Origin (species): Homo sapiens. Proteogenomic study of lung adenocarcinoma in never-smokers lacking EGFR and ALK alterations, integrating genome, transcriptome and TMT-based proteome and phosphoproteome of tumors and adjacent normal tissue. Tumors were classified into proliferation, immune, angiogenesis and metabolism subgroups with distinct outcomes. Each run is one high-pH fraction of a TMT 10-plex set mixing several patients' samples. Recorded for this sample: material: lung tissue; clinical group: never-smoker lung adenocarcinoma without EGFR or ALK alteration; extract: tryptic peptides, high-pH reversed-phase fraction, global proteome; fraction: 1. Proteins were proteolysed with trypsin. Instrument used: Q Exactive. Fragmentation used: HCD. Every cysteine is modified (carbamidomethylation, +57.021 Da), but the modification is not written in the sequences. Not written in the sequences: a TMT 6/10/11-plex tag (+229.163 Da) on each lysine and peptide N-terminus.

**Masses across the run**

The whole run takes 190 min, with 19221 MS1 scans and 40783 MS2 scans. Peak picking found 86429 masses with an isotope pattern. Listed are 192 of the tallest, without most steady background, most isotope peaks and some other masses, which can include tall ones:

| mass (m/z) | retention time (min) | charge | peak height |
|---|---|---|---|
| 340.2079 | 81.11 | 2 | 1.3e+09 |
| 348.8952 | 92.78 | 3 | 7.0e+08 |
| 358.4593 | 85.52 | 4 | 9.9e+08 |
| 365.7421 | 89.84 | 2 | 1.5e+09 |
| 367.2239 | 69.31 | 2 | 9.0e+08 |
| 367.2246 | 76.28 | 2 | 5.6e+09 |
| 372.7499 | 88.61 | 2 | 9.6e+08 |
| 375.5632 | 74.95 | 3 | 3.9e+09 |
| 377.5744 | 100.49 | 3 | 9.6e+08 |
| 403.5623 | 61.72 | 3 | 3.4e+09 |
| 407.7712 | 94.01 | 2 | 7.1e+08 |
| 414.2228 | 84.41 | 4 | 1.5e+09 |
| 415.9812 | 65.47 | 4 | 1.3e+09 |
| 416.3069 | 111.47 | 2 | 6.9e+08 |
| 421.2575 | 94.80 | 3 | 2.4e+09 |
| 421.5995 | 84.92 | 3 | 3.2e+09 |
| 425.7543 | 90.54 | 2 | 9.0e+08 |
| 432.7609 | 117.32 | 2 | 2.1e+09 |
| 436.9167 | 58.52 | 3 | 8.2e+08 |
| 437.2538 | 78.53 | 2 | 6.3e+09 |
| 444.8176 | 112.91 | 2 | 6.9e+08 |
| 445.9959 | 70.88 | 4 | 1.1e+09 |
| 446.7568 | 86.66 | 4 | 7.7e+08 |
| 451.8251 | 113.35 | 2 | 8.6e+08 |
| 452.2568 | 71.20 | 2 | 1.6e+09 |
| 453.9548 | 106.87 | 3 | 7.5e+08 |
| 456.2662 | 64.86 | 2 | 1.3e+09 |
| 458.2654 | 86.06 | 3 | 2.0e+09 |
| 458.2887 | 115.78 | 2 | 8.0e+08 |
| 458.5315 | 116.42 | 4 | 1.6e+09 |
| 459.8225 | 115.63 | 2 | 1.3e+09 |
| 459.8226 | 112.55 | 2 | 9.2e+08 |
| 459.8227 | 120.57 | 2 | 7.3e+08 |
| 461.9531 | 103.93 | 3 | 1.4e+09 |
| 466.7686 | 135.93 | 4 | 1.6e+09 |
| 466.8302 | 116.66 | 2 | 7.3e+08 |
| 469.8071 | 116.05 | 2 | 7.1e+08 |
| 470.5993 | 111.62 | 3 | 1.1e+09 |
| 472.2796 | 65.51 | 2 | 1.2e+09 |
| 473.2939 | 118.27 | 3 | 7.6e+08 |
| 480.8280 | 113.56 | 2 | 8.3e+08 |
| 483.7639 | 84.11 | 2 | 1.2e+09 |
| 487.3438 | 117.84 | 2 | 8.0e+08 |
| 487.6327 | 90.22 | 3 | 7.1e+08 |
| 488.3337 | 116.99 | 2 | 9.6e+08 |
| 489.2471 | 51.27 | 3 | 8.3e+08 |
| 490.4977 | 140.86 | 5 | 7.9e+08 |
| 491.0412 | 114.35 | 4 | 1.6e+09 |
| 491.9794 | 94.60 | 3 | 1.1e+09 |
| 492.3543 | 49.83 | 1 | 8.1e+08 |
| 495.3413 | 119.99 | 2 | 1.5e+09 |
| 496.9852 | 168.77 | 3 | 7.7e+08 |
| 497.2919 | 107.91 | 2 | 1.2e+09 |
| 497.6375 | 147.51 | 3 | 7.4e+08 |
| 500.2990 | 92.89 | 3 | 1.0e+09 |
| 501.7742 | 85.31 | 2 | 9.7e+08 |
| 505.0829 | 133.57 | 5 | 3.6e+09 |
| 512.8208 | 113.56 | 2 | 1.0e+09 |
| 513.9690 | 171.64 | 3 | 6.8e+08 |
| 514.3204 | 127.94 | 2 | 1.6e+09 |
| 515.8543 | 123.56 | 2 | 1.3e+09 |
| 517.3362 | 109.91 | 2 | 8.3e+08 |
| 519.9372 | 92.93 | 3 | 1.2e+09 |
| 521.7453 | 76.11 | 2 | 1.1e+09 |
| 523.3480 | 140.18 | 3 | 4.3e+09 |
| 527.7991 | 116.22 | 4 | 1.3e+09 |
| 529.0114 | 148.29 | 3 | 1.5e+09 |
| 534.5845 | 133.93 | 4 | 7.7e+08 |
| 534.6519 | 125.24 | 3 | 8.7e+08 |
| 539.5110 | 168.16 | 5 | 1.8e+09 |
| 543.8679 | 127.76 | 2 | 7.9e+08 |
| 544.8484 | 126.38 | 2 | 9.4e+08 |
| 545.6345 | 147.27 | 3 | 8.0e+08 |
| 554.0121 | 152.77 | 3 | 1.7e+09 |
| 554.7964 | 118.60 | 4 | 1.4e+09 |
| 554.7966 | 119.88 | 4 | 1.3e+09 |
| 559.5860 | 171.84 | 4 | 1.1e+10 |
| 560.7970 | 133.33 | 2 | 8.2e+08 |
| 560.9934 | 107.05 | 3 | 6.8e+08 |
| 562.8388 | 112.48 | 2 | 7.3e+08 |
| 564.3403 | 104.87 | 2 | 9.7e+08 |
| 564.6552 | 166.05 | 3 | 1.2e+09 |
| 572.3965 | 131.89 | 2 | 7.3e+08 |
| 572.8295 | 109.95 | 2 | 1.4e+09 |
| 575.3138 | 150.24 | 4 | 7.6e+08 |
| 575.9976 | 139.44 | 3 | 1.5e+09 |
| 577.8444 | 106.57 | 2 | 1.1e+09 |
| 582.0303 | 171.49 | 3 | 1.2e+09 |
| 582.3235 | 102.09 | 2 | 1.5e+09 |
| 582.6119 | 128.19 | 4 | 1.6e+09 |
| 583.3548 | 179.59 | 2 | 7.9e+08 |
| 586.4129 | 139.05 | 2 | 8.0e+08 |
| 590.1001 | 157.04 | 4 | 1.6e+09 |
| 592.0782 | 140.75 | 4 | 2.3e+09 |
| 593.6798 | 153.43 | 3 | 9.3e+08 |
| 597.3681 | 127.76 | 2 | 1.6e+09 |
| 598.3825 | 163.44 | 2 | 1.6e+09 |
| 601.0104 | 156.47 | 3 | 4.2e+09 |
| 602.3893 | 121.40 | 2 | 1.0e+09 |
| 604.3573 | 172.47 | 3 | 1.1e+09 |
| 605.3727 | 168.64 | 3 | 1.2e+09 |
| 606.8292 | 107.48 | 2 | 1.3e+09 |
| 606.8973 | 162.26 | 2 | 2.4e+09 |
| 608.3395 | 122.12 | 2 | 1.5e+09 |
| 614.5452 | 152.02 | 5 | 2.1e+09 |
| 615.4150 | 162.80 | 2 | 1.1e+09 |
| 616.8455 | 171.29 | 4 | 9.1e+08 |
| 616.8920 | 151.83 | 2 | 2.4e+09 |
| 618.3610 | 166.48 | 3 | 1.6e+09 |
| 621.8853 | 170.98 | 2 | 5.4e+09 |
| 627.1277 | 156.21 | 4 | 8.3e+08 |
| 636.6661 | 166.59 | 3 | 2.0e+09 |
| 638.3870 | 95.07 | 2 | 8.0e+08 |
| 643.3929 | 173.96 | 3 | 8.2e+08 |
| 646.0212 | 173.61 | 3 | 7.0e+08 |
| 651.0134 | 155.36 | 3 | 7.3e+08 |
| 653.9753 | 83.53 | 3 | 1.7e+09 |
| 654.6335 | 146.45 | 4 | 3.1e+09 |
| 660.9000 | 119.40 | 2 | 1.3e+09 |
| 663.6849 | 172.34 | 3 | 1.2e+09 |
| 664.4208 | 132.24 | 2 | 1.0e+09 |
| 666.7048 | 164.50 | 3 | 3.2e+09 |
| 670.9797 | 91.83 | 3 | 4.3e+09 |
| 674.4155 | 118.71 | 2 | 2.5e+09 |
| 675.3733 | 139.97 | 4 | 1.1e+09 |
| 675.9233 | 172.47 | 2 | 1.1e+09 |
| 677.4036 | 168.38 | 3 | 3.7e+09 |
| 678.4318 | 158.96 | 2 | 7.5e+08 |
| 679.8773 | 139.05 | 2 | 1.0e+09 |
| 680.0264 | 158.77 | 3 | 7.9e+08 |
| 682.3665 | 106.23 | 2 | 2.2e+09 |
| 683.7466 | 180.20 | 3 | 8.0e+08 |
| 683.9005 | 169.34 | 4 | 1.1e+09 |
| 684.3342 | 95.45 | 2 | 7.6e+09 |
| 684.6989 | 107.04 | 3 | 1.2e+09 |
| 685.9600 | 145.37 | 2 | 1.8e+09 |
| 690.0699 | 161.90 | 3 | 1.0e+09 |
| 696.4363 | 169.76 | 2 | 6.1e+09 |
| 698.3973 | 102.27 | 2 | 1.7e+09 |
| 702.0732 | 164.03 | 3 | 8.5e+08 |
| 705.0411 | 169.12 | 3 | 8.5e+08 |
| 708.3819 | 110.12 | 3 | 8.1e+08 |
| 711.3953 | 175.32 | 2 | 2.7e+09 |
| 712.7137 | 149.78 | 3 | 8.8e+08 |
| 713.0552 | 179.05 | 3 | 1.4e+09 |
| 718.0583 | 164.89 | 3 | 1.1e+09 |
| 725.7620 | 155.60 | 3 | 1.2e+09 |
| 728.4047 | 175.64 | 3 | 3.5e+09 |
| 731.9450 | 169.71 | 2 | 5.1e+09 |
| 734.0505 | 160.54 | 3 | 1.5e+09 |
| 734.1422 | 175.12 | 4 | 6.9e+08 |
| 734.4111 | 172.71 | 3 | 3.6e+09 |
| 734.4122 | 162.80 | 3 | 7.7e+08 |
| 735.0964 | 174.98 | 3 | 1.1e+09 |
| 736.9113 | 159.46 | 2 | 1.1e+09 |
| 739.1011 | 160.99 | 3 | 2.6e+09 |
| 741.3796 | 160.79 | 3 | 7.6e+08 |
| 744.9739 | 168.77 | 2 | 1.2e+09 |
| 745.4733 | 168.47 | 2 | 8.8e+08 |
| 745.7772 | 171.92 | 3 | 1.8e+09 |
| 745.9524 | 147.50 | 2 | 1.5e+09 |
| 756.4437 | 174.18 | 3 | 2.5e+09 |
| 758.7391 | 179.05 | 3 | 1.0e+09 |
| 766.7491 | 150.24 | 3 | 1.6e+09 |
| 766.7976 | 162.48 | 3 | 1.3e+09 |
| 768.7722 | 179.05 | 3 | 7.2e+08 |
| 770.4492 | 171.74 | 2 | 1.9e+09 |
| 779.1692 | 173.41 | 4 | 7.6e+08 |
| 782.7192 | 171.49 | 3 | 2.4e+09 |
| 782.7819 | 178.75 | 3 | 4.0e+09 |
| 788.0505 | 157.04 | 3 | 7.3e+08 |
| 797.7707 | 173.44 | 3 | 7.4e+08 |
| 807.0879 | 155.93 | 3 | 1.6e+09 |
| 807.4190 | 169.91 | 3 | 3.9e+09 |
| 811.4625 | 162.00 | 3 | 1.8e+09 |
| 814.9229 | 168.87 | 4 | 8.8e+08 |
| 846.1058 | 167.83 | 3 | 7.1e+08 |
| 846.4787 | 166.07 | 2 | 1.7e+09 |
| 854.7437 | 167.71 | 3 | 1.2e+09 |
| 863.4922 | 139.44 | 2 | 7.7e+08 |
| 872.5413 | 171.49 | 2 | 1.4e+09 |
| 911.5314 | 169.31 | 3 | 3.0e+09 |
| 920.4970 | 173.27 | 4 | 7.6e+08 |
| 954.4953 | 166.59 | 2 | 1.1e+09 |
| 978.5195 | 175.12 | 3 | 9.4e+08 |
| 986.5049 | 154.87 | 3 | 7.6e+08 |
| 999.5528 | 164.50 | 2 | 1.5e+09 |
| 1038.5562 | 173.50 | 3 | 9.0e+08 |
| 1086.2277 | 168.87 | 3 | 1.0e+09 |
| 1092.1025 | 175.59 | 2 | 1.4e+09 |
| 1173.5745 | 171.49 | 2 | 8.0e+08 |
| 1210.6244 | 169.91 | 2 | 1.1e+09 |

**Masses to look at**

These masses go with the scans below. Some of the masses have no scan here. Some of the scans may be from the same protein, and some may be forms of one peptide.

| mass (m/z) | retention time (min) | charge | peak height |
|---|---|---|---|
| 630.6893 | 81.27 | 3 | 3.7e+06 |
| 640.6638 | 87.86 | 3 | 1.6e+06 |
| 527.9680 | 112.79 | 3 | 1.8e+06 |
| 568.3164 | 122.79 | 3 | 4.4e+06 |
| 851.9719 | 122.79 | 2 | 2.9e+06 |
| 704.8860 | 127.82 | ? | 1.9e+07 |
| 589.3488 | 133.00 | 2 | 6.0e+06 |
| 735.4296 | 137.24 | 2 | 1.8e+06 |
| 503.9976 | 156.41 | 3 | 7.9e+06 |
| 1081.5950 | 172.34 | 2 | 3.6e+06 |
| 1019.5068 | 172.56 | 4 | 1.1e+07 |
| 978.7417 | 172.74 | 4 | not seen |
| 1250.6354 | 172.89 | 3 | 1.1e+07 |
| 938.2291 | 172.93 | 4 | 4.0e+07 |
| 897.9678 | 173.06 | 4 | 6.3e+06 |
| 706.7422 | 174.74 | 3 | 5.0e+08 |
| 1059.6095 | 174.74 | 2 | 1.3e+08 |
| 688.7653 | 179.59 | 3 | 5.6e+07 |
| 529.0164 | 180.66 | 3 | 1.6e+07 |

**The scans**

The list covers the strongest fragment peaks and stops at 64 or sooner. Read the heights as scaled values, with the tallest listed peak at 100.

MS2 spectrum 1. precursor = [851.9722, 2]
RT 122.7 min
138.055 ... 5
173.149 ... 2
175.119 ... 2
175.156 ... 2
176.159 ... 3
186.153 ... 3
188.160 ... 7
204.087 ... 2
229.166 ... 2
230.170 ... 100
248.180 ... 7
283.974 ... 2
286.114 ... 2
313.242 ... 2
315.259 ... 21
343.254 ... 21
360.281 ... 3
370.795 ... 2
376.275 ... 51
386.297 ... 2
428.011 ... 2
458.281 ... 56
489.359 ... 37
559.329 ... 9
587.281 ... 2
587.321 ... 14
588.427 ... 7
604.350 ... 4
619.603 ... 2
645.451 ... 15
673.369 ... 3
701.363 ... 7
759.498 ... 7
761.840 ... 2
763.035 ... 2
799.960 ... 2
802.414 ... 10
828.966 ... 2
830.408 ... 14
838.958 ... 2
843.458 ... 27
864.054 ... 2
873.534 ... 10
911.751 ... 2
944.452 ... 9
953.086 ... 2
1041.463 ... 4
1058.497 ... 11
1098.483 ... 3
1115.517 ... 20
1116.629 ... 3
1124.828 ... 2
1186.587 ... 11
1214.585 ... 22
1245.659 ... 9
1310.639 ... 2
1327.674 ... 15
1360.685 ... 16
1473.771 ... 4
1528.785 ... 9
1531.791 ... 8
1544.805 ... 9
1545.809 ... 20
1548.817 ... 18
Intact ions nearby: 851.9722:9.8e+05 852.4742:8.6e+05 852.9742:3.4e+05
Peptide matches:
1. IDENENNGVLK (99%)
Protein: DDB1- and CUL4-associated factor 8 (DCAF8, Q5TAQ9)
Fragment assignments: 230.170 = cleaved tag, 458.281 = b2, 376.275 = y1, 489.359 = y2, 843.458 = precursor-NH3++, 1214.585 = b9, 315.259 = a1, 343.254 = b1, 1115.517 = b8, 1360.685 = y10, 645.451 = y4, 1327.674 = b10, 830.408 = b5, 587.321 = b3, 1058.497 = b7, 1186.587 = a9, 802.414 = a5, 873.534 = y6, 559.329 = a3, 944.452 = b6, 1245.659 = y9, 588.427 = y3, 701.363 = b4, 759.498 = y5, 1041.463 = b7-NH3, 673.369 = a4, 1116.629 = y8, 1098.483 = b8-NH3, 1310.639 = b10-NH3, 286.114 = internal NNG

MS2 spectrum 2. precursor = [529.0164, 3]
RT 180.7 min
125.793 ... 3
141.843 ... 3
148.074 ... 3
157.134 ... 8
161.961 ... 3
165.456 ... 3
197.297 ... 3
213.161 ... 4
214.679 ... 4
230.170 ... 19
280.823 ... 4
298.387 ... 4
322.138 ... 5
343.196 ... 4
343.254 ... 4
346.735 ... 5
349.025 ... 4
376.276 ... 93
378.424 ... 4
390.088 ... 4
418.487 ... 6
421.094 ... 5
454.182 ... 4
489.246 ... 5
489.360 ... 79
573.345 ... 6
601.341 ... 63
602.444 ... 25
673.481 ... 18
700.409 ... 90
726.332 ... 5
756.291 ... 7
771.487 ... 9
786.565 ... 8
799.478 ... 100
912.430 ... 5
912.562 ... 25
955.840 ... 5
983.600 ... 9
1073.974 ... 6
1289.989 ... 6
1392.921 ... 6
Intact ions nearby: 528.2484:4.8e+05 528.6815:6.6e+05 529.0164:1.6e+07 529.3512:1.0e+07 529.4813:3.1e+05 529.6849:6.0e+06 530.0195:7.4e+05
Peptide matches:
1. LEEVVLALLK (99%)
Protein: Annexin A1 (ANXA1, P04083)
Fragment assignments: 799.478 = b5, 376.276 = y1, 700.409 = b4, 489.360 = y2, 601.341 = b3, 912.562 = b6, 602.444 = y3, 230.170 = cleaved tag, 673.481 = y4, 983.600 = b7, 771.487 = a5, 786.565 = y5, 573.345 = a3, 213.161 = internal VL, 343.254 = b1

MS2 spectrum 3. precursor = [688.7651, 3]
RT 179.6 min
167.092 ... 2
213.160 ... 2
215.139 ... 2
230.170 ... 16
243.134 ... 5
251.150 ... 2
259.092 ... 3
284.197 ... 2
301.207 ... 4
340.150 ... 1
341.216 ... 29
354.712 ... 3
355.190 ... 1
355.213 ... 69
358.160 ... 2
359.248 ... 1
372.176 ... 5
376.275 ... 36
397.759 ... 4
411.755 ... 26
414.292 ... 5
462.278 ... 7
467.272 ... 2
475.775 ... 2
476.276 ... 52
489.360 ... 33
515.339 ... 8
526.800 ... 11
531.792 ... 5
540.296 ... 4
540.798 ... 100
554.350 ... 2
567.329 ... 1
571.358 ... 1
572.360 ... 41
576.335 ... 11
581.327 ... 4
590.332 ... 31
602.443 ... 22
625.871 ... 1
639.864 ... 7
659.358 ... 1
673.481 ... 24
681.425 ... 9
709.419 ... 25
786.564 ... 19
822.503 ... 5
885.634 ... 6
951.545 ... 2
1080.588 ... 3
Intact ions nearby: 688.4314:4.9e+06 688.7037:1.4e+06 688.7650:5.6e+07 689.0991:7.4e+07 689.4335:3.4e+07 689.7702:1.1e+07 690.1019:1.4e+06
Relative to scan 2, this peptide measures about 479.25 Da heavier. Shared peaks include scan 2's y1, y2, y3, y4 and y5. Moved by the same mass: that scan's b1 to 822.503 (b6 here), b3 to 1080.588 (b8 here).
Peptide matches:
1. ALTGHLEEVVLALLK (99%)
Protein: Annexin A1 (ANXA1, P04083)
Fragment assignments: 540.798 = b8++, 355.213 = b5++, 476.276 = b7++, 572.360 = b4, 376.275 = y1, 489.360 = y2, 590.332 = b9++, 411.755 = b6++, 709.419 = b5, 673.481 = y4, 602.443 = y3, 786.564 = y5, 230.170 = cleaved tag, 681.425 = a5, 515.339 = b3, 639.864 = b10++, 885.634 = y6, 372.176 = internal LEE, 822.503 = b6, 531.792 = b8-H2O++, 414.292 = b2, 243.134 = internal LE, 301.207 = b1, 581.327 = b9-H2O++, 1080.588 = b8, 259.092 = internal EE, 213.160 = internal VL, 284.197 = internal VLA, 951.545 = b7, 554.350 = b4-H2O, 467.272 = b7-H2O++, 251.150 = internal HL, 215.139 = internal LT, 358.160 = internal EEV, 340.150 = internal EEV-H2O, 359.248 = y1-NH3

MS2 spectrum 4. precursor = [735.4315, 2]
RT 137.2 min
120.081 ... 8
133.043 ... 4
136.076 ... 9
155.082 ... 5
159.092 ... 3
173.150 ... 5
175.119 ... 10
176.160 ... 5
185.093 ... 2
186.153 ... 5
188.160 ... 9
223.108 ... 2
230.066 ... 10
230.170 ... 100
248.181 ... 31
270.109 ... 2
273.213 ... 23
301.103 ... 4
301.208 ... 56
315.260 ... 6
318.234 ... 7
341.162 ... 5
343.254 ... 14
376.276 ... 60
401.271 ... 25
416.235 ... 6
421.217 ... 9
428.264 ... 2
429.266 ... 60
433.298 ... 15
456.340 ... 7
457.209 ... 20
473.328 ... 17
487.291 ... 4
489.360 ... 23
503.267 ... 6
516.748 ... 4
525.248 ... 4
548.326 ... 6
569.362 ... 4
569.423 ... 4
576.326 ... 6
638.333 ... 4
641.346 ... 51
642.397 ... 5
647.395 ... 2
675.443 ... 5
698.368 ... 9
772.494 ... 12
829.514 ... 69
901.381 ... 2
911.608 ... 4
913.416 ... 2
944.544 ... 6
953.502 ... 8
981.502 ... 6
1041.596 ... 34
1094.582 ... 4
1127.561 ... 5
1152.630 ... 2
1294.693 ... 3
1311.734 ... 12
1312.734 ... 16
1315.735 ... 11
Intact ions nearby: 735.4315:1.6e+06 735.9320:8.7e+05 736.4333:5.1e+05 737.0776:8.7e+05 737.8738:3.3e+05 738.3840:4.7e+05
Peptide matches:
1. AQPDGPWLK (99%)
Protein: Metal transporter CNNM4 (CNNM4, Q6P4Q7)
Fragment assignments: 230.170 = cleaved tag, 829.514 = y5, 429.266 = b2, 376.276 = y1, 301.208 = b1, 641.346 = b4, 1041.596 = y7, 401.271 = a2, 489.360 = y2, 273.213 = a1, 772.494 = y4, 698.368 = b5, 953.502 = a7, 981.502 = b7, 576.326 = y8-H2O++, 944.544 = y6, 675.443 = y3, 155.082 = internal GP, 341.162 = internal GPW, 1094.582 = b8, 159.092 = imm(W), 270.109 = internal PDG, 1152.630 = y8-NH3

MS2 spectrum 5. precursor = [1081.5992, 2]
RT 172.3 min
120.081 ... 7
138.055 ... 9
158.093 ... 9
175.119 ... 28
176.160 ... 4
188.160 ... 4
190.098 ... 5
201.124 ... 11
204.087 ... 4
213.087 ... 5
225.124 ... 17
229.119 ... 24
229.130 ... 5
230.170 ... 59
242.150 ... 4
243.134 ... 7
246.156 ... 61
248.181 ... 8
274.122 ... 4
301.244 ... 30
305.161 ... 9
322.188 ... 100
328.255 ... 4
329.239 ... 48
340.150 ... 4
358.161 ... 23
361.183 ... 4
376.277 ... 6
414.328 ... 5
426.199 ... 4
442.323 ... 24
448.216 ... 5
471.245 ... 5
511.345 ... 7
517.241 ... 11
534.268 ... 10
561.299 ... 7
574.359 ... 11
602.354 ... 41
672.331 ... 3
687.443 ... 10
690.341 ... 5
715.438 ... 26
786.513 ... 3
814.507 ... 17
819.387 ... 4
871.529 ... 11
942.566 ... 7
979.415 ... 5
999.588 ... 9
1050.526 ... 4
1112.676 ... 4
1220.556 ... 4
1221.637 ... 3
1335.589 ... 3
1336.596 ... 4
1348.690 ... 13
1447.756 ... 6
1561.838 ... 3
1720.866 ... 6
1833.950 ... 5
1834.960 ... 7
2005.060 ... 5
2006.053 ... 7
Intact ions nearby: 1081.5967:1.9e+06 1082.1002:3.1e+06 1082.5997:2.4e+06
Peptide matches:
1. VICLVGAGISTSAGIPDFR (99%)
Protein: NAD-dependent protein deacetylase sirtuin-2 (SIRT2, Q8IXJ6)
Fragment assignments: 322.188 = y2, 230.170 = cleaved tag, 329.239 = b1, 602.354 = b3, 301.244 = a1, 175.119 = y1, 715.438 = b4, 442.323 = b2, 814.507 = b5, 1348.690 = y14, 201.124 = internal IS, 871.529 = b6, 517.241 = y4-NH3, 574.359 = a3, 534.268 = y4, 687.443 = a4, 305.161 = y2-NH3, 158.093 = y1-NH3, 999.588 = b8, 120.081 = imm(F), 1834.960 = y18 M+1, 942.566 = b7, 1447.756 = y15, 1720.866 = y17, 414.328 = a2, 213.087 = internal PD, 1833.950 = y18, 274.122 = internal IC, 242.150 = internal AGI, 1050.526 = y10, 1112.676 = b9, 786.513 = a5

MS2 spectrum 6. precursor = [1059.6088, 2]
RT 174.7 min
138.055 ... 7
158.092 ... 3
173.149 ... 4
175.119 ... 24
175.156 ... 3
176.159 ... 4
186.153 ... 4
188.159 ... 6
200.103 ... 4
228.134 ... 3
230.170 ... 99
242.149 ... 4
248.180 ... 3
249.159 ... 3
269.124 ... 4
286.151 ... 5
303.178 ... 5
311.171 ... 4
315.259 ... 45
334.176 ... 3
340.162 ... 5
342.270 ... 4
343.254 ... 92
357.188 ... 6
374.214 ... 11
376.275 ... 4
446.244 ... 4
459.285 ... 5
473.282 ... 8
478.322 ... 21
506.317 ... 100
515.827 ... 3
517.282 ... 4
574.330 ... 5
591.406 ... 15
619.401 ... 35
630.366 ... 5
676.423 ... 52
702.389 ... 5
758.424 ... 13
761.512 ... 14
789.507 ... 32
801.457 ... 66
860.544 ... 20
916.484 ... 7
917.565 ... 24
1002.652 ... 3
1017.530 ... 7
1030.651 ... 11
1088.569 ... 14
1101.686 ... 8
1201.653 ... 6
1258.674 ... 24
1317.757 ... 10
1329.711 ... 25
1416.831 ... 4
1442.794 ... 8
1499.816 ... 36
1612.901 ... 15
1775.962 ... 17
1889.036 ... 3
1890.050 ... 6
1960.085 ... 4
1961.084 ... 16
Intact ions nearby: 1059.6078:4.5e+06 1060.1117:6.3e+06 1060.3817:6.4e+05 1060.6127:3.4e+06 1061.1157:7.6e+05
Peptide matches:
1. LYIGLAGLATDVQTVAQR (99%)
Protein: Proteasome subunit beta type-3 (PSMB3, P49720)
Fragment assignments: 506.317 = b2, 230.170 = cleaved tag, 343.254 = b1, 801.457 = y7, 676.423 = b4, 315.259 = a1, 1499.816 = y15, 619.401 = b3, 789.507 = b5, 1329.711 = y13, 1258.674 = y12, 917.565 = b7, 175.119 = y1, 478.322 = a2, 860.544 = b6, 1775.962 = y17, 1612.901 = y16, 591.406 = a3, 761.512 = a5, 1088.569 = y10, 1030.651 = b8, 374.214 = y3, 1317.757 = b11, 1101.686 = b9, 473.282 = y4, 1442.794 = y14, 1017.530 = y9, 916.484 = y8, 1201.653 = y11, 357.188 = y3-NH3, 702.389 = y6, 286.151 = y2-NH3, 574.330 = y5, 303.178 = y2, 242.149 = internal GLA, 200.103 = internal AQ, 1416.831 = b12, 228.134 = internal VQ, 158.092 = y1-NH3, 334.176 = internal YIG, 1002.652 = a8

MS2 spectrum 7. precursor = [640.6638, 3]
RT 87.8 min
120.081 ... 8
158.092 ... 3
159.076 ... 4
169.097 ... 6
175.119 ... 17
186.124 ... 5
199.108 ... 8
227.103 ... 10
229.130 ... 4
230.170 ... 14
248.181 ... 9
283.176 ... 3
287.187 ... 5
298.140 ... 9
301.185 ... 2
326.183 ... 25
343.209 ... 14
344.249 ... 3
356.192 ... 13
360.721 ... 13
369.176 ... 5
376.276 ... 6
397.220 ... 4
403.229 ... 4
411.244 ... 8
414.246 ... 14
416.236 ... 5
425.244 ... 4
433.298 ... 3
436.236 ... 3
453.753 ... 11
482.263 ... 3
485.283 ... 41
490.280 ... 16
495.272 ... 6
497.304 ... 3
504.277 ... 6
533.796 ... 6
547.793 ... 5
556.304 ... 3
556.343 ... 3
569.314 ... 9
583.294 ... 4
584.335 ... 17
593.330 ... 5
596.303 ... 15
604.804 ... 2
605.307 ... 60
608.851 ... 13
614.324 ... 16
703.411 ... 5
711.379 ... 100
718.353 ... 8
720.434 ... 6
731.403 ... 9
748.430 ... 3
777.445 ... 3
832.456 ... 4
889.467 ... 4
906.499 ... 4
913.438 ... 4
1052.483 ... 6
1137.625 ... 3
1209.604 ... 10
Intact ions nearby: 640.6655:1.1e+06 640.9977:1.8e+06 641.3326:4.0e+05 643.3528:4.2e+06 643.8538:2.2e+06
Peptide matches:
1. RAGSFTGTSDPEAAPAR (99%)
Protein: Centrosomal protein of 170 kDa protein B (CEP170B, Q9Y4F5)
Fragment assignments: 711.379 = y7, 605.307 = b10++, 485.283 = y5, 326.183 = y3-NH3, 584.335 = b4-NH3, 175.119 = y1, 614.324 = y6, 596.303 = b10-H2O++, 343.209 = y3, 414.246 = y4, 230.170 = cleaved tag, 356.192 = y7++, 453.753 = b7++, 227.103 = internal PE, 1209.604 = b10, 298.140 = internal PEA, 731.403 = b5-NH3, 120.081 = imm(F), 199.108 = internal PE-CO, 718.353 = b12++, 169.097 = internal AP, 495.272 = b8-H2O++, 504.277 = b8++, 720.434 = a5, 416.236 = b6-H2O++, 369.176 = internal PEAA, 547.793 = b9++, 913.438 = y9, 159.076 = internal TG, 906.499 = b7, 229.130 = y2-NH3, 425.244 = b6++, 889.467 = b7-NH3, 397.220 = y4-NH3, 832.456 = b6-NH3, 748.430 = b5, 497.304 = b3-NH3, 158.092 = y1-NH3, 301.185 = b4++

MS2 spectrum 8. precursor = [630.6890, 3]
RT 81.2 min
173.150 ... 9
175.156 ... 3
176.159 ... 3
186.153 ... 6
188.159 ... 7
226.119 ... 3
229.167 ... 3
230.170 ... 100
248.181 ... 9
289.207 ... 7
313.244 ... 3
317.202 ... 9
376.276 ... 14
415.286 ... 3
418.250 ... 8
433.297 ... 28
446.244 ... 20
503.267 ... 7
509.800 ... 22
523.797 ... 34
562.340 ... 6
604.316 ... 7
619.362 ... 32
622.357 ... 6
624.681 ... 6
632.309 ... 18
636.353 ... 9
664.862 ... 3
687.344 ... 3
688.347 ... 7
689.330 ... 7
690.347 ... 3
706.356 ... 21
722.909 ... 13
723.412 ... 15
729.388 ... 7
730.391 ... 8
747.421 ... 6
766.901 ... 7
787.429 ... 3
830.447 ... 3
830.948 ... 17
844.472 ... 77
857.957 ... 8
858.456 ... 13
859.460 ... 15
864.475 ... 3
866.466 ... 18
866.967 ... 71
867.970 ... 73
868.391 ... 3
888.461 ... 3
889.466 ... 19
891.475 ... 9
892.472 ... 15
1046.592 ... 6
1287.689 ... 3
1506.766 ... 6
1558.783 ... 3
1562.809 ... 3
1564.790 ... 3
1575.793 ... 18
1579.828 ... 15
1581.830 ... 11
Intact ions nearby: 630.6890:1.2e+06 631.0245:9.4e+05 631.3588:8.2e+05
Peptide matches:
1. SEGEGKPQGEGK (99%)
Protein: Transcription elongation factor A protein-like 3 (TCEAL3, Q969E4) (or a close relative)
Fragment assignments: 230.170 = cleaved tag, 844.472 = y6, 523.797 = b6++, 619.362 = y4, 433.297 = y2, 446.244 = b2, 632.309 = b4, 723.412 = y10++ M+1, 376.276 = y1, 722.909 = y10++, 317.202 = b1, 636.353 = b8++, 418.250 = a2, 730.391 = y5-NH3, 729.388 = b10++, 689.330 = b5, 503.267 = b3, 289.207 = a1, 604.316 = a4, 562.340 = y3, 1046.592 = b6, 747.421 = y5, 624.681 = precursor-H2O+++, 787.429 = y11++, 415.286 = y2-H2O, 664.862 = b9++

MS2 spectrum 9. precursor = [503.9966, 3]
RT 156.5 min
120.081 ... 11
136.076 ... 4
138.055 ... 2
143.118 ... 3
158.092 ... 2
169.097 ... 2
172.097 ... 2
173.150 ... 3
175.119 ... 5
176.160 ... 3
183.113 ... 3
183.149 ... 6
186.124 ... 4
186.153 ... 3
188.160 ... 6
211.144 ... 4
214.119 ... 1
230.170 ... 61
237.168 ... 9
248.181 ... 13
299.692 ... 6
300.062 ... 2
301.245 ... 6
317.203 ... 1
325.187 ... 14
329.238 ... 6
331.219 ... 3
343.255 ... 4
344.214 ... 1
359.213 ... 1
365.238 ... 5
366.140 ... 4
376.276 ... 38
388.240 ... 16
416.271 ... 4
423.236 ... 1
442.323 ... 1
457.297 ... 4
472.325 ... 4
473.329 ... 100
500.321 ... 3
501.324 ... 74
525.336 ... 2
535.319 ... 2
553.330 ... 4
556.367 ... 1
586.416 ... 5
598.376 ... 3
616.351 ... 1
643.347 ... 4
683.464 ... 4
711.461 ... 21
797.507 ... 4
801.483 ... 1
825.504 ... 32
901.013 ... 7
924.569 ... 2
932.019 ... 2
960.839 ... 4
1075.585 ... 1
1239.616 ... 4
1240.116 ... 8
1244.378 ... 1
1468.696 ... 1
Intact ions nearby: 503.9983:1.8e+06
Peptide matches:
1. TGIPLNVLPK (99%)
Protein: Protein LTV1 homolog (LTV1, Q96GA3)
Fragment assignments: 473.329 = y2, 501.324 = b3, 230.170 = cleaved tag, 376.276 = y1, 825.504 = b6, 711.461 = b5, 388.240 = b2, 325.187 = internal PLN, 237.168 = y2++, 183.149 = internal IP-CO, 586.416 = y3, 211.144 = internal IP, 186.124 = internal NV-CO, 797.507 = a6, 683.464 = a5, 331.219 = b1, 598.376 = b4, 924.569 = b7, 214.119 = internal NV

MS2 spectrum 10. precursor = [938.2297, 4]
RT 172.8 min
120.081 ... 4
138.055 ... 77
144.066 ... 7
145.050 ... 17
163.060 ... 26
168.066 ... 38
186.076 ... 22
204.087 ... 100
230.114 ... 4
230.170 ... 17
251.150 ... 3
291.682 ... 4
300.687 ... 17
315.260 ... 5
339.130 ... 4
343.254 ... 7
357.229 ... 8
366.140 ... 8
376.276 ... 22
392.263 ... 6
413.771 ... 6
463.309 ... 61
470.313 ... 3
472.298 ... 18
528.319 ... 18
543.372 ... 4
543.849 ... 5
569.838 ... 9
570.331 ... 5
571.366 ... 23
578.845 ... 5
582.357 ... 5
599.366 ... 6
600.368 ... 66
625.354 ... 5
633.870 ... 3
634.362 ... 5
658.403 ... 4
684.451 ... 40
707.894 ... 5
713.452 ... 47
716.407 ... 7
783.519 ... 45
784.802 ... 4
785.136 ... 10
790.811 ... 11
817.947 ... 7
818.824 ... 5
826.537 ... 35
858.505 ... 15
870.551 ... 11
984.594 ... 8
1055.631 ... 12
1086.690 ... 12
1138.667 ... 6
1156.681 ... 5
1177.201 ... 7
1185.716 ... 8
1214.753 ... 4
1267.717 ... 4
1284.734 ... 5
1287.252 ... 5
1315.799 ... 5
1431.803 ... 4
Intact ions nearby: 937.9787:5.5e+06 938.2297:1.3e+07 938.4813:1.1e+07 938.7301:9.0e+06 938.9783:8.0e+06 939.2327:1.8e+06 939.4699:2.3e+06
Peptide matches:
1. IEVLVSN(HexNAc2Hex6)ATQFIILHSK picked at isotope +1 (90%)
Protein: Endoplasmic reticulum aminopeptidase 2 (ERAP2, Q6P179)
Fragment assignments: 204.087 = ox HexNAc, 138.055 = ox HexNAc fragment, 600.368 = y3, 463.309 = y2, 713.452 = y4, 783.519 = b5, 684.451 = b4, 168.066 = ox HexNAc-2H2O, 826.537 = y5, 571.366 = b3, 376.276 = y1, 186.076 = ox HexNAc-H2O, 472.298 = b2, 230.170 = cleaved tag, 300.687 = y3++, 858.505 = Y1+++, 1055.631 = b8, 1086.690 = y7, 870.551 = b6, 790.811 = Y0+++, 366.140 = ox HexHexNAc, 1185.716 = Y0++, 357.229 = y4++, 984.594 = b7, 144.066 = ox HexNAc fragment, 343.254 = b1, 1138.667 = b9-H2O, 599.366 = y8-NH3++, 413.771 = y5++, 1156.681 = b9, 1287.252 = Y1++, 582.357 = y3-H2O, 1284.734 = b10, 1315.799 = y9, 543.849 = y7++, 315.260 = a1, 120.081 = imm(F), 1214.753 = y8, 291.682 = y3-H2O++, 230.114 = internal TQ, 1431.803 = b11, 658.403 = y9++, 543.372 = a3, 1267.717 = b10-NH3, 251.150 = internal LH, 470.313 = y6++

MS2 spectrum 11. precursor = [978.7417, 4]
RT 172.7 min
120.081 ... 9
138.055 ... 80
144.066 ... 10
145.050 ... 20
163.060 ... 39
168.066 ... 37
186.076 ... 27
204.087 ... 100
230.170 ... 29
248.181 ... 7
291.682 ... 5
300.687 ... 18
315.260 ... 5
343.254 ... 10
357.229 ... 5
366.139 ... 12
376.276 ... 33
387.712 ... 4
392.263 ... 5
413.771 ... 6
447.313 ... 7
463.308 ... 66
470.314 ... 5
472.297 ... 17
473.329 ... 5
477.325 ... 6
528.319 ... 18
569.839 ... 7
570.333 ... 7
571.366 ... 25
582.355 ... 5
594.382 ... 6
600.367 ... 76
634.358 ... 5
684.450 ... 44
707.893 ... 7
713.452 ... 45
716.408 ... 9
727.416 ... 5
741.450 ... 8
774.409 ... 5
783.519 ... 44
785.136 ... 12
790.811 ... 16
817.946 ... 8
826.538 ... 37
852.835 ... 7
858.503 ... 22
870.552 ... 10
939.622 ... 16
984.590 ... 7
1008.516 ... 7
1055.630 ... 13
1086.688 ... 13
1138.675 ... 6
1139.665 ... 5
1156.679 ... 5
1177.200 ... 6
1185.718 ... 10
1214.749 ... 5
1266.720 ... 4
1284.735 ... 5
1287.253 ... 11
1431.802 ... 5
Peptide matches:
1. IEVLVSN(HexNAc2Hex7)ATQFIILHSK picked at isotope +1 (90%)
Protein: Endoplasmic reticulum aminopeptidase 2 (ERAP2, Q6P179)
Fragment assignments: 204.087 = ox HexNAc, 138.055 = ox HexNAc fragment, 600.367 = y3, 463.308 = y2, 713.452 = y4, 684.450 = b4, 783.519 = b5, 826.538 = y5, 168.066 = ox HexNAc-2H2O, 376.276 = y1, 230.170 = cleaved tag, 186.076 = ox HexNAc-H2O, 571.366 = b3, 858.503 = Y1+++, 300.687 = y3++, 472.297 = b2, 790.811 = Y0+++, 939.622 = y6, 1086.688 = y7, 1055.630 = b8, 366.139 = ox HexHexNAc, 1287.253 = Y1++, 1185.718 = Y0++, 343.254 = b1, 870.552 = b6, 144.066 = ox HexNAc fragment, 120.081 = imm(F), 984.590 = b7, 413.771 = y5++, 1138.675 = b9-H2O, 582.355 = y3-H2O, 1284.735 = b10, 1156.679 = b9, 291.682 = y3-H2O++, 315.260 = a1, 1431.802 = b11, 1214.749 = y8, 357.229 = y4++, 470.314 = y6++, 1266.720 = b10-H2O

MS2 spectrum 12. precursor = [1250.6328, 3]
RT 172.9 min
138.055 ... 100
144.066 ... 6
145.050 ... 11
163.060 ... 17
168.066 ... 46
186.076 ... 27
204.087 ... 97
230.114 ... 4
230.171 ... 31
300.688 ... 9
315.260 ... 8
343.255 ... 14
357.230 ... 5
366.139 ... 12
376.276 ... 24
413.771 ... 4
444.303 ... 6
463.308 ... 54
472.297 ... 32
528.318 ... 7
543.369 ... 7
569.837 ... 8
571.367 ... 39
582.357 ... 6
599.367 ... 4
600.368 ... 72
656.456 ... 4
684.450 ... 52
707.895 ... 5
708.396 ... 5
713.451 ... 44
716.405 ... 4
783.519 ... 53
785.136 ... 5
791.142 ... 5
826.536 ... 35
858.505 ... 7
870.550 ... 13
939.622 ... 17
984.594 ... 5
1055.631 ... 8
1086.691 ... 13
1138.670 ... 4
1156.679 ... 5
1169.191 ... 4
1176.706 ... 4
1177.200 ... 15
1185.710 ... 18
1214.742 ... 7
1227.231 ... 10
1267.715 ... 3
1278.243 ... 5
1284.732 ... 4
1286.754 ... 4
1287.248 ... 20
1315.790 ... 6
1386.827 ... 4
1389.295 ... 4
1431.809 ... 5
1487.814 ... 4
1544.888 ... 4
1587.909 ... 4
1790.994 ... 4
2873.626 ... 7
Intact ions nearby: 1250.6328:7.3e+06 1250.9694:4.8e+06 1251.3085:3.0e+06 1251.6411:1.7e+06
Peptide matches:
1. IEVLVSN(HexNAc2Hex6)ATQFIILHSK picked at isotope +1 (90%)
Protein: Endoplasmic reticulum aminopeptidase 2 (ERAP2, Q6P179)
Fragment assignments: 138.055 = ox HexNAc fragment, 204.087 = ox HexNAc, 600.368 = y3, 463.308 = y2, 783.519 = b5, 684.450 = b4, 168.066 = ox HexNAc-2H2O, 713.451 = y4, 571.367 = b3, 826.536 = y5, 472.297 = b2, 230.171 = cleaved tag, 186.076 = ox HexNAc-H2O, 376.276 = y1, 1287.248 = Y1++, 1185.710 = Y0++, 939.622 = y6, 343.255 = b1, 1086.691 = y7, 870.550 = b6, 366.139 = ox HexHexNAc, 300.688 = y3++, 315.260 = a1, 1055.631 = b8, 543.369 = a3, 1214.742 = y8, 858.505 = Y1+++, 144.066 = ox HexNAc fragment, 1315.790 = y9, 444.303 = a2, 582.357 = y3-H2O, 984.594 = b7, 1156.679 = b9, 357.230 = y4++, 1431.809 = b11, 1284.732 = b10, 656.456 = a4, 1386.827 = y10, 599.367 = y8-NH3++, 413.771 = y5++, 1587.909 = y12, 1544.888 = b12, 230.114 = internal TQ, 1138.670 = b9-H2O, 1267.715 = b10-NH3

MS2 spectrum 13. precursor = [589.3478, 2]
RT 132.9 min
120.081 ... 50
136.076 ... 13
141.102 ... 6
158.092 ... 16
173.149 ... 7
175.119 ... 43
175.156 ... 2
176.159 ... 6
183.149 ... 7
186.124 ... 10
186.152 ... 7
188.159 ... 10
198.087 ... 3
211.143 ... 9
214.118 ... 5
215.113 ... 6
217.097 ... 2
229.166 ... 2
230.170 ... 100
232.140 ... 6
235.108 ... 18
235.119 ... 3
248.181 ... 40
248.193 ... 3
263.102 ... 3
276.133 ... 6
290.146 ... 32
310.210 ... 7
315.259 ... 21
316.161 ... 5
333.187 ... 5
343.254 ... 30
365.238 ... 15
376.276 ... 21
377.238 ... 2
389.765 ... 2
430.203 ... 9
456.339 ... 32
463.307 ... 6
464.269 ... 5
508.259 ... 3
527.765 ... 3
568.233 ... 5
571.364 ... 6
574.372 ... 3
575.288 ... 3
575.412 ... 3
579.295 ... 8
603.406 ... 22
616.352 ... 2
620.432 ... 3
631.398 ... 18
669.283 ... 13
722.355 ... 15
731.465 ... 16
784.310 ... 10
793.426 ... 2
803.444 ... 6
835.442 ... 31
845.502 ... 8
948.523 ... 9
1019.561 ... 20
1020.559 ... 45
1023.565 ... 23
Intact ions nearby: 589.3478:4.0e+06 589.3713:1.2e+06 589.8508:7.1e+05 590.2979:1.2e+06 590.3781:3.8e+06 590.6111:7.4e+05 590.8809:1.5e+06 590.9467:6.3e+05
Peptide matches:
1. ILFQNTGR (99%)
Protein: Centrosomal protein of 170 kDa protein B (CEP170B, Q9Y4F5)
Fragment assignments: 230.170 = cleaved tag, 120.081 = imm(F), 175.119 = y1, 456.339 = b2, 835.442 = y7, 343.254 = b1, 603.406 = b3, 315.259 = a1, 731.465 = b4, 158.092 = y1-NH3, 722.355 = y6, 430.203 = y4-NH3, 845.502 = b5, 232.140 = y2, 215.113 = y2-NH3, 333.187 = y3, 316.161 = y3-NH3, 575.412 = a3, 575.288 = y5

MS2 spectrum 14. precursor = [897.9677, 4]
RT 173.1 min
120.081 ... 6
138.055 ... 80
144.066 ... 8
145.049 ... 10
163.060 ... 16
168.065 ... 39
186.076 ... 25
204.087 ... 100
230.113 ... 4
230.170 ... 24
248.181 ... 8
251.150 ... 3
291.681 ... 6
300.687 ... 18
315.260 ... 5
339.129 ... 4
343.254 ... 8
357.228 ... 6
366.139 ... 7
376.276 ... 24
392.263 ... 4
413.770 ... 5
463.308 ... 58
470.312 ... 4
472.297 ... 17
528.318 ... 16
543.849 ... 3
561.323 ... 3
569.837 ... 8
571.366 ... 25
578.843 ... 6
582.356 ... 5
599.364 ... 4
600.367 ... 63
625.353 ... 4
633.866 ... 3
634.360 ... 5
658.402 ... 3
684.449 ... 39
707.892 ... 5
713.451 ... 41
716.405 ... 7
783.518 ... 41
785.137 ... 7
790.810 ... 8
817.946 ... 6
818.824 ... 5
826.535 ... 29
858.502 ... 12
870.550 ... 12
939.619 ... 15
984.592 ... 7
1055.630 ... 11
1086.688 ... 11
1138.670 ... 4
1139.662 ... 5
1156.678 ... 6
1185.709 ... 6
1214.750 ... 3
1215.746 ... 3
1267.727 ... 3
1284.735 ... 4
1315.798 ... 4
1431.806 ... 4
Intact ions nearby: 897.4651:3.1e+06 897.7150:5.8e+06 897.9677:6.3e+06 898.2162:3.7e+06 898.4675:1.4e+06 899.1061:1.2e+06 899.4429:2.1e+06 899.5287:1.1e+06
Peptide matches:
1. IEVLVSN(HexNAc2Hex5)ATQFIILHSK picked at isotope +2 (90%)
Protein: Endoplasmic reticulum aminopeptidase 2 (ERAP2, Q6P179)
Fragment assignments: 204.087 = ox HexNAc, 138.055 = ox HexNAc fragment, 600.367 = y3, 463.308 = y2, 713.451 = y4, 783.518 = b5, 684.449 = b4, 168.065 = ox HexNAc-2H2O, 826.535 = y5, 571.366 = b3, 186.076 = ox HexNAc-H2O, 230.170 = cleaved tag, 376.276 = y1, 300.687 = y3++, 472.297 = b2, 939.619 = y6, 858.502 = Y1+++, 870.550 = b6, 1086.688 = y7, 1055.630 = b8, 343.254 = b1, 790.810 = Y0+++, 144.066 = ox HexNAc fragment, 984.592 = b7, 366.139 = ox HexHexNAc, 1156.678 = b9, 291.681 = y3-H2O++, 120.081 = imm(F), 1185.709 = Y0++, 357.228 = y4++, 315.260 = a1, 582.356 = y3-H2O, 413.770 = y5++, 1139.662 = b9-NH3, 1284.735 = b10, 470.312 = y6++, 230.113 = internal TQ, 1138.670 = b9-H2O, 1431.806 = b11, 1315.798 = y9, 599.364 = y8-NH3++, 1215.746 = y8 M+1, 251.150 = internal LH, 658.402 = y9++, 543.849 = y7++, 1214.750 = y8

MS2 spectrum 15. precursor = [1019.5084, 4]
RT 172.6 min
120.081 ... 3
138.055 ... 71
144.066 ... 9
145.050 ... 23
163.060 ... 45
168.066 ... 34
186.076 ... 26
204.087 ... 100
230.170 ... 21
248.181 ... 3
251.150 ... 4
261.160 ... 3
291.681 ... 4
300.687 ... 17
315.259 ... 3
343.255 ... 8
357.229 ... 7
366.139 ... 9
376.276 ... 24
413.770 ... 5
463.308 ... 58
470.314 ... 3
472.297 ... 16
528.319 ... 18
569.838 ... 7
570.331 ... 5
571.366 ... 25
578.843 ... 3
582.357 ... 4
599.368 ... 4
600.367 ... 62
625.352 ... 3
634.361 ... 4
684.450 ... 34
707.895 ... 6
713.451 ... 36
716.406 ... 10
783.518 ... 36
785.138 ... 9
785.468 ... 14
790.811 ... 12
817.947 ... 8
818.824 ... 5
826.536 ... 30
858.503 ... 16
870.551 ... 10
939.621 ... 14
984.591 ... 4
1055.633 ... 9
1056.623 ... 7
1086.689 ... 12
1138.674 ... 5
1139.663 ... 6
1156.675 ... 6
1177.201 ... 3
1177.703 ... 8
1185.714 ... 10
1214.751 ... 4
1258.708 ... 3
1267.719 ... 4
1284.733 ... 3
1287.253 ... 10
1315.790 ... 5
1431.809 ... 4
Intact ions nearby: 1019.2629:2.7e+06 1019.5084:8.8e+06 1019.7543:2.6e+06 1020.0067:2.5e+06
Peptide matches:
1. IEVLVSN(HexNAc2Hex8)ATQFIILHSK picked at isotope +2 (90%)
Protein: Endoplasmic reticulum aminopeptidase 2 (ERAP2, Q6P179)
Fragment assignments: 204.087 = ox HexNAc, 138.055 = ox HexNAc fragment, 600.367 = y3, 463.308 = y2, 783.518 = b5, 713.451 = y4, 168.066 = ox HexNAc-2H2O, 684.450 = b4, 826.536 = y5, 186.076 = ox HexNAc-H2O, 571.366 = b3, 376.276 = y1, 230.170 = cleaved tag, 300.687 = y3++, 472.297 = b2, 858.503 = Y1+++, 939.621 = y6, 1086.689 = y7, 790.811 = Y0+++, 870.551 = b6, 1287.253 = Y1++, 1185.714 = Y0++, 1055.633 = b8, 144.066 = ox HexNAc fragment, 366.139 = ox HexHexNAc, 343.255 = b1, 357.229 = y4++, 1156.675 = b9, 413.770 = y5++, 1315.790 = y9, 1138.674 = b9-H2O, 1431.809 = b11, 1267.719 = b10-NH3, 582.357 = y3-H2O, 984.591 = b7, 251.150 = internal LH, 599.368 = y8-NH3++, 1214.751 = y8, 291.681 = y3-H2O++, 120.081 = imm(F), 315.259 = a1, 261.160 = internal FI, 1284.733 = b10, 470.314 = y6++

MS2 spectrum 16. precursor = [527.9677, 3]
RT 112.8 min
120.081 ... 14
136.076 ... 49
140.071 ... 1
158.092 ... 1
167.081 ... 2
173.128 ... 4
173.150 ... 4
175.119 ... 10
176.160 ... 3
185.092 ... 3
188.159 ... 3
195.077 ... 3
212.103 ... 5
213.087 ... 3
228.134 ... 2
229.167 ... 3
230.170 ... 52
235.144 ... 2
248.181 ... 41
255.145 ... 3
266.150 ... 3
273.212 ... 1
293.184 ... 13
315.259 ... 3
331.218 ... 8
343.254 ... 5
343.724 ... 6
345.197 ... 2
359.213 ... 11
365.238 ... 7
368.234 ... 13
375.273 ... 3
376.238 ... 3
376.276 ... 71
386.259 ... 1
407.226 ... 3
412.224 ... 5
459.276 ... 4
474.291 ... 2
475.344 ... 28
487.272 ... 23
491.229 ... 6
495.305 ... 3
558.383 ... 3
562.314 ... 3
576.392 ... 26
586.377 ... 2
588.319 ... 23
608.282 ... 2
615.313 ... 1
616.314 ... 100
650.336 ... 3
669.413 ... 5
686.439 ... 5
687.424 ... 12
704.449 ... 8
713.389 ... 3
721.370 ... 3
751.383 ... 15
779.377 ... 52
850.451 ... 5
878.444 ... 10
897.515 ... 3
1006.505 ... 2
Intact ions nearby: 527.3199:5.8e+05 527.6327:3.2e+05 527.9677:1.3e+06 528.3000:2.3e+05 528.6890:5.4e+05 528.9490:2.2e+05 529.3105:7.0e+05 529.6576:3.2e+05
Peptide matches:
1. EQEYVQTVK (99%)
Protein: Annexin A1 (ANXA1, P04083)
Fragment assignments: 616.314 = b3, 376.276 = y1, 230.170 = cleaved tag, 779.377 = b4, 136.076 = imm(Y), 475.344 = y2, 576.392 = y3, 487.272 = b2, 588.319 = a3, 751.383 = a4, 687.424 = y4-NH3, 359.213 = b1, 878.444 = b5, 704.449 = y4, 331.218 = a1, 343.724 = y4-H2O++, 850.451 = a5, 686.439 = y4-H2O, 459.276 = a2, 558.383 = y3-H2O, 1006.505 = b6, 228.134 = internal VQ

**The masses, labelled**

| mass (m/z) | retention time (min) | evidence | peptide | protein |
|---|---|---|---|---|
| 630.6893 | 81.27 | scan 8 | SEGEGKPQGEGK | TCEAL3 (or a close relative) |
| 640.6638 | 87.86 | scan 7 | RAGSFTGTSDPEAAPAR | CEP170B |
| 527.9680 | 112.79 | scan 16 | EQEYVQTVK | ANXA1 |
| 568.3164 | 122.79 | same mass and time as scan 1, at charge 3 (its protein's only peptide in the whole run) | IDENENNGVLK | DCAF8 (rests on one peptide) |
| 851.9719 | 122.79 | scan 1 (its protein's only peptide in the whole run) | IDENENNGVLK | DCAF8 (rests on one peptide) |
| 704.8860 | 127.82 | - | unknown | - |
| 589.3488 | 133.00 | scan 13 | ILFQNTGR | CEP170B |
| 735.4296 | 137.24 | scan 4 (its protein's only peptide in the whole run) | AQPDGPWLK | CNNM4 (rests on one peptide) |
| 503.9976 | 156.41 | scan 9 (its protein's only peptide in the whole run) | TGIPLNVLPK | LTV1 (rests on one peptide) |
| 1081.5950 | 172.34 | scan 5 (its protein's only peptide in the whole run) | VICLVGAGISTSAGIPDFR | SIRT2 (rests on one peptide) |
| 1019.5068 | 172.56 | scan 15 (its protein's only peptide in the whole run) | IEVLVSN(HexNAc2Hex8)ATQFIILHSK picked at isotope +2 | ERAP2 (rests on one peptide) |
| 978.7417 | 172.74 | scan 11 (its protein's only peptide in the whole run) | IEVLVSN(HexNAc2Hex7)ATQFIILHSK picked at isotope +1 | ERAP2 (rests on one peptide) |
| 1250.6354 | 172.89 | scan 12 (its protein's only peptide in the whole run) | IEVLVSN(HexNAc2Hex6)ATQFIILHSK picked at isotope +1 | ERAP2 (rests on one peptide) |
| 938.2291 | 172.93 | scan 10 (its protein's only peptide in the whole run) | IEVLVSN(HexNAc2Hex6)ATQFIILHSK picked at isotope +1 | ERAP2 (rests on one peptide) |
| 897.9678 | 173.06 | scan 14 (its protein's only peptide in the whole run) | IEVLVSN(HexNAc2Hex5)ATQFIILHSK picked at isotope +2 | ERAP2 (rests on one peptide) |
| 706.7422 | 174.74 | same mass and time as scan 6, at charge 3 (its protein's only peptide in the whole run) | LYIGLAGLATDVQTVAQR | PSMB3 (rests on one peptide) |
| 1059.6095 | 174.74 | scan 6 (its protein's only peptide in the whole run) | LYIGLAGLATDVQTVAQR | PSMB3 (rests on one peptide) |
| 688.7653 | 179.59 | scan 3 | ALTGHLEEVVLALLK | ANXA1 |
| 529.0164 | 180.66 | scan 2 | LEEVVLALLK | ANXA1 |

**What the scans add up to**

- Scans 2, 3 and 16: 3 peptides of Annexin A1 (ANXA1, P04083). These scans cover residues 18-26 and 99-113 of its 346 residues.
- Scans 7 and 13: 2 peptides of Centrosomal protein of 170 kDa protein B (CEP170B, Q9Y4F5). These scans cover residues 1176-1192 and 1460-1467 of its 1589 residues.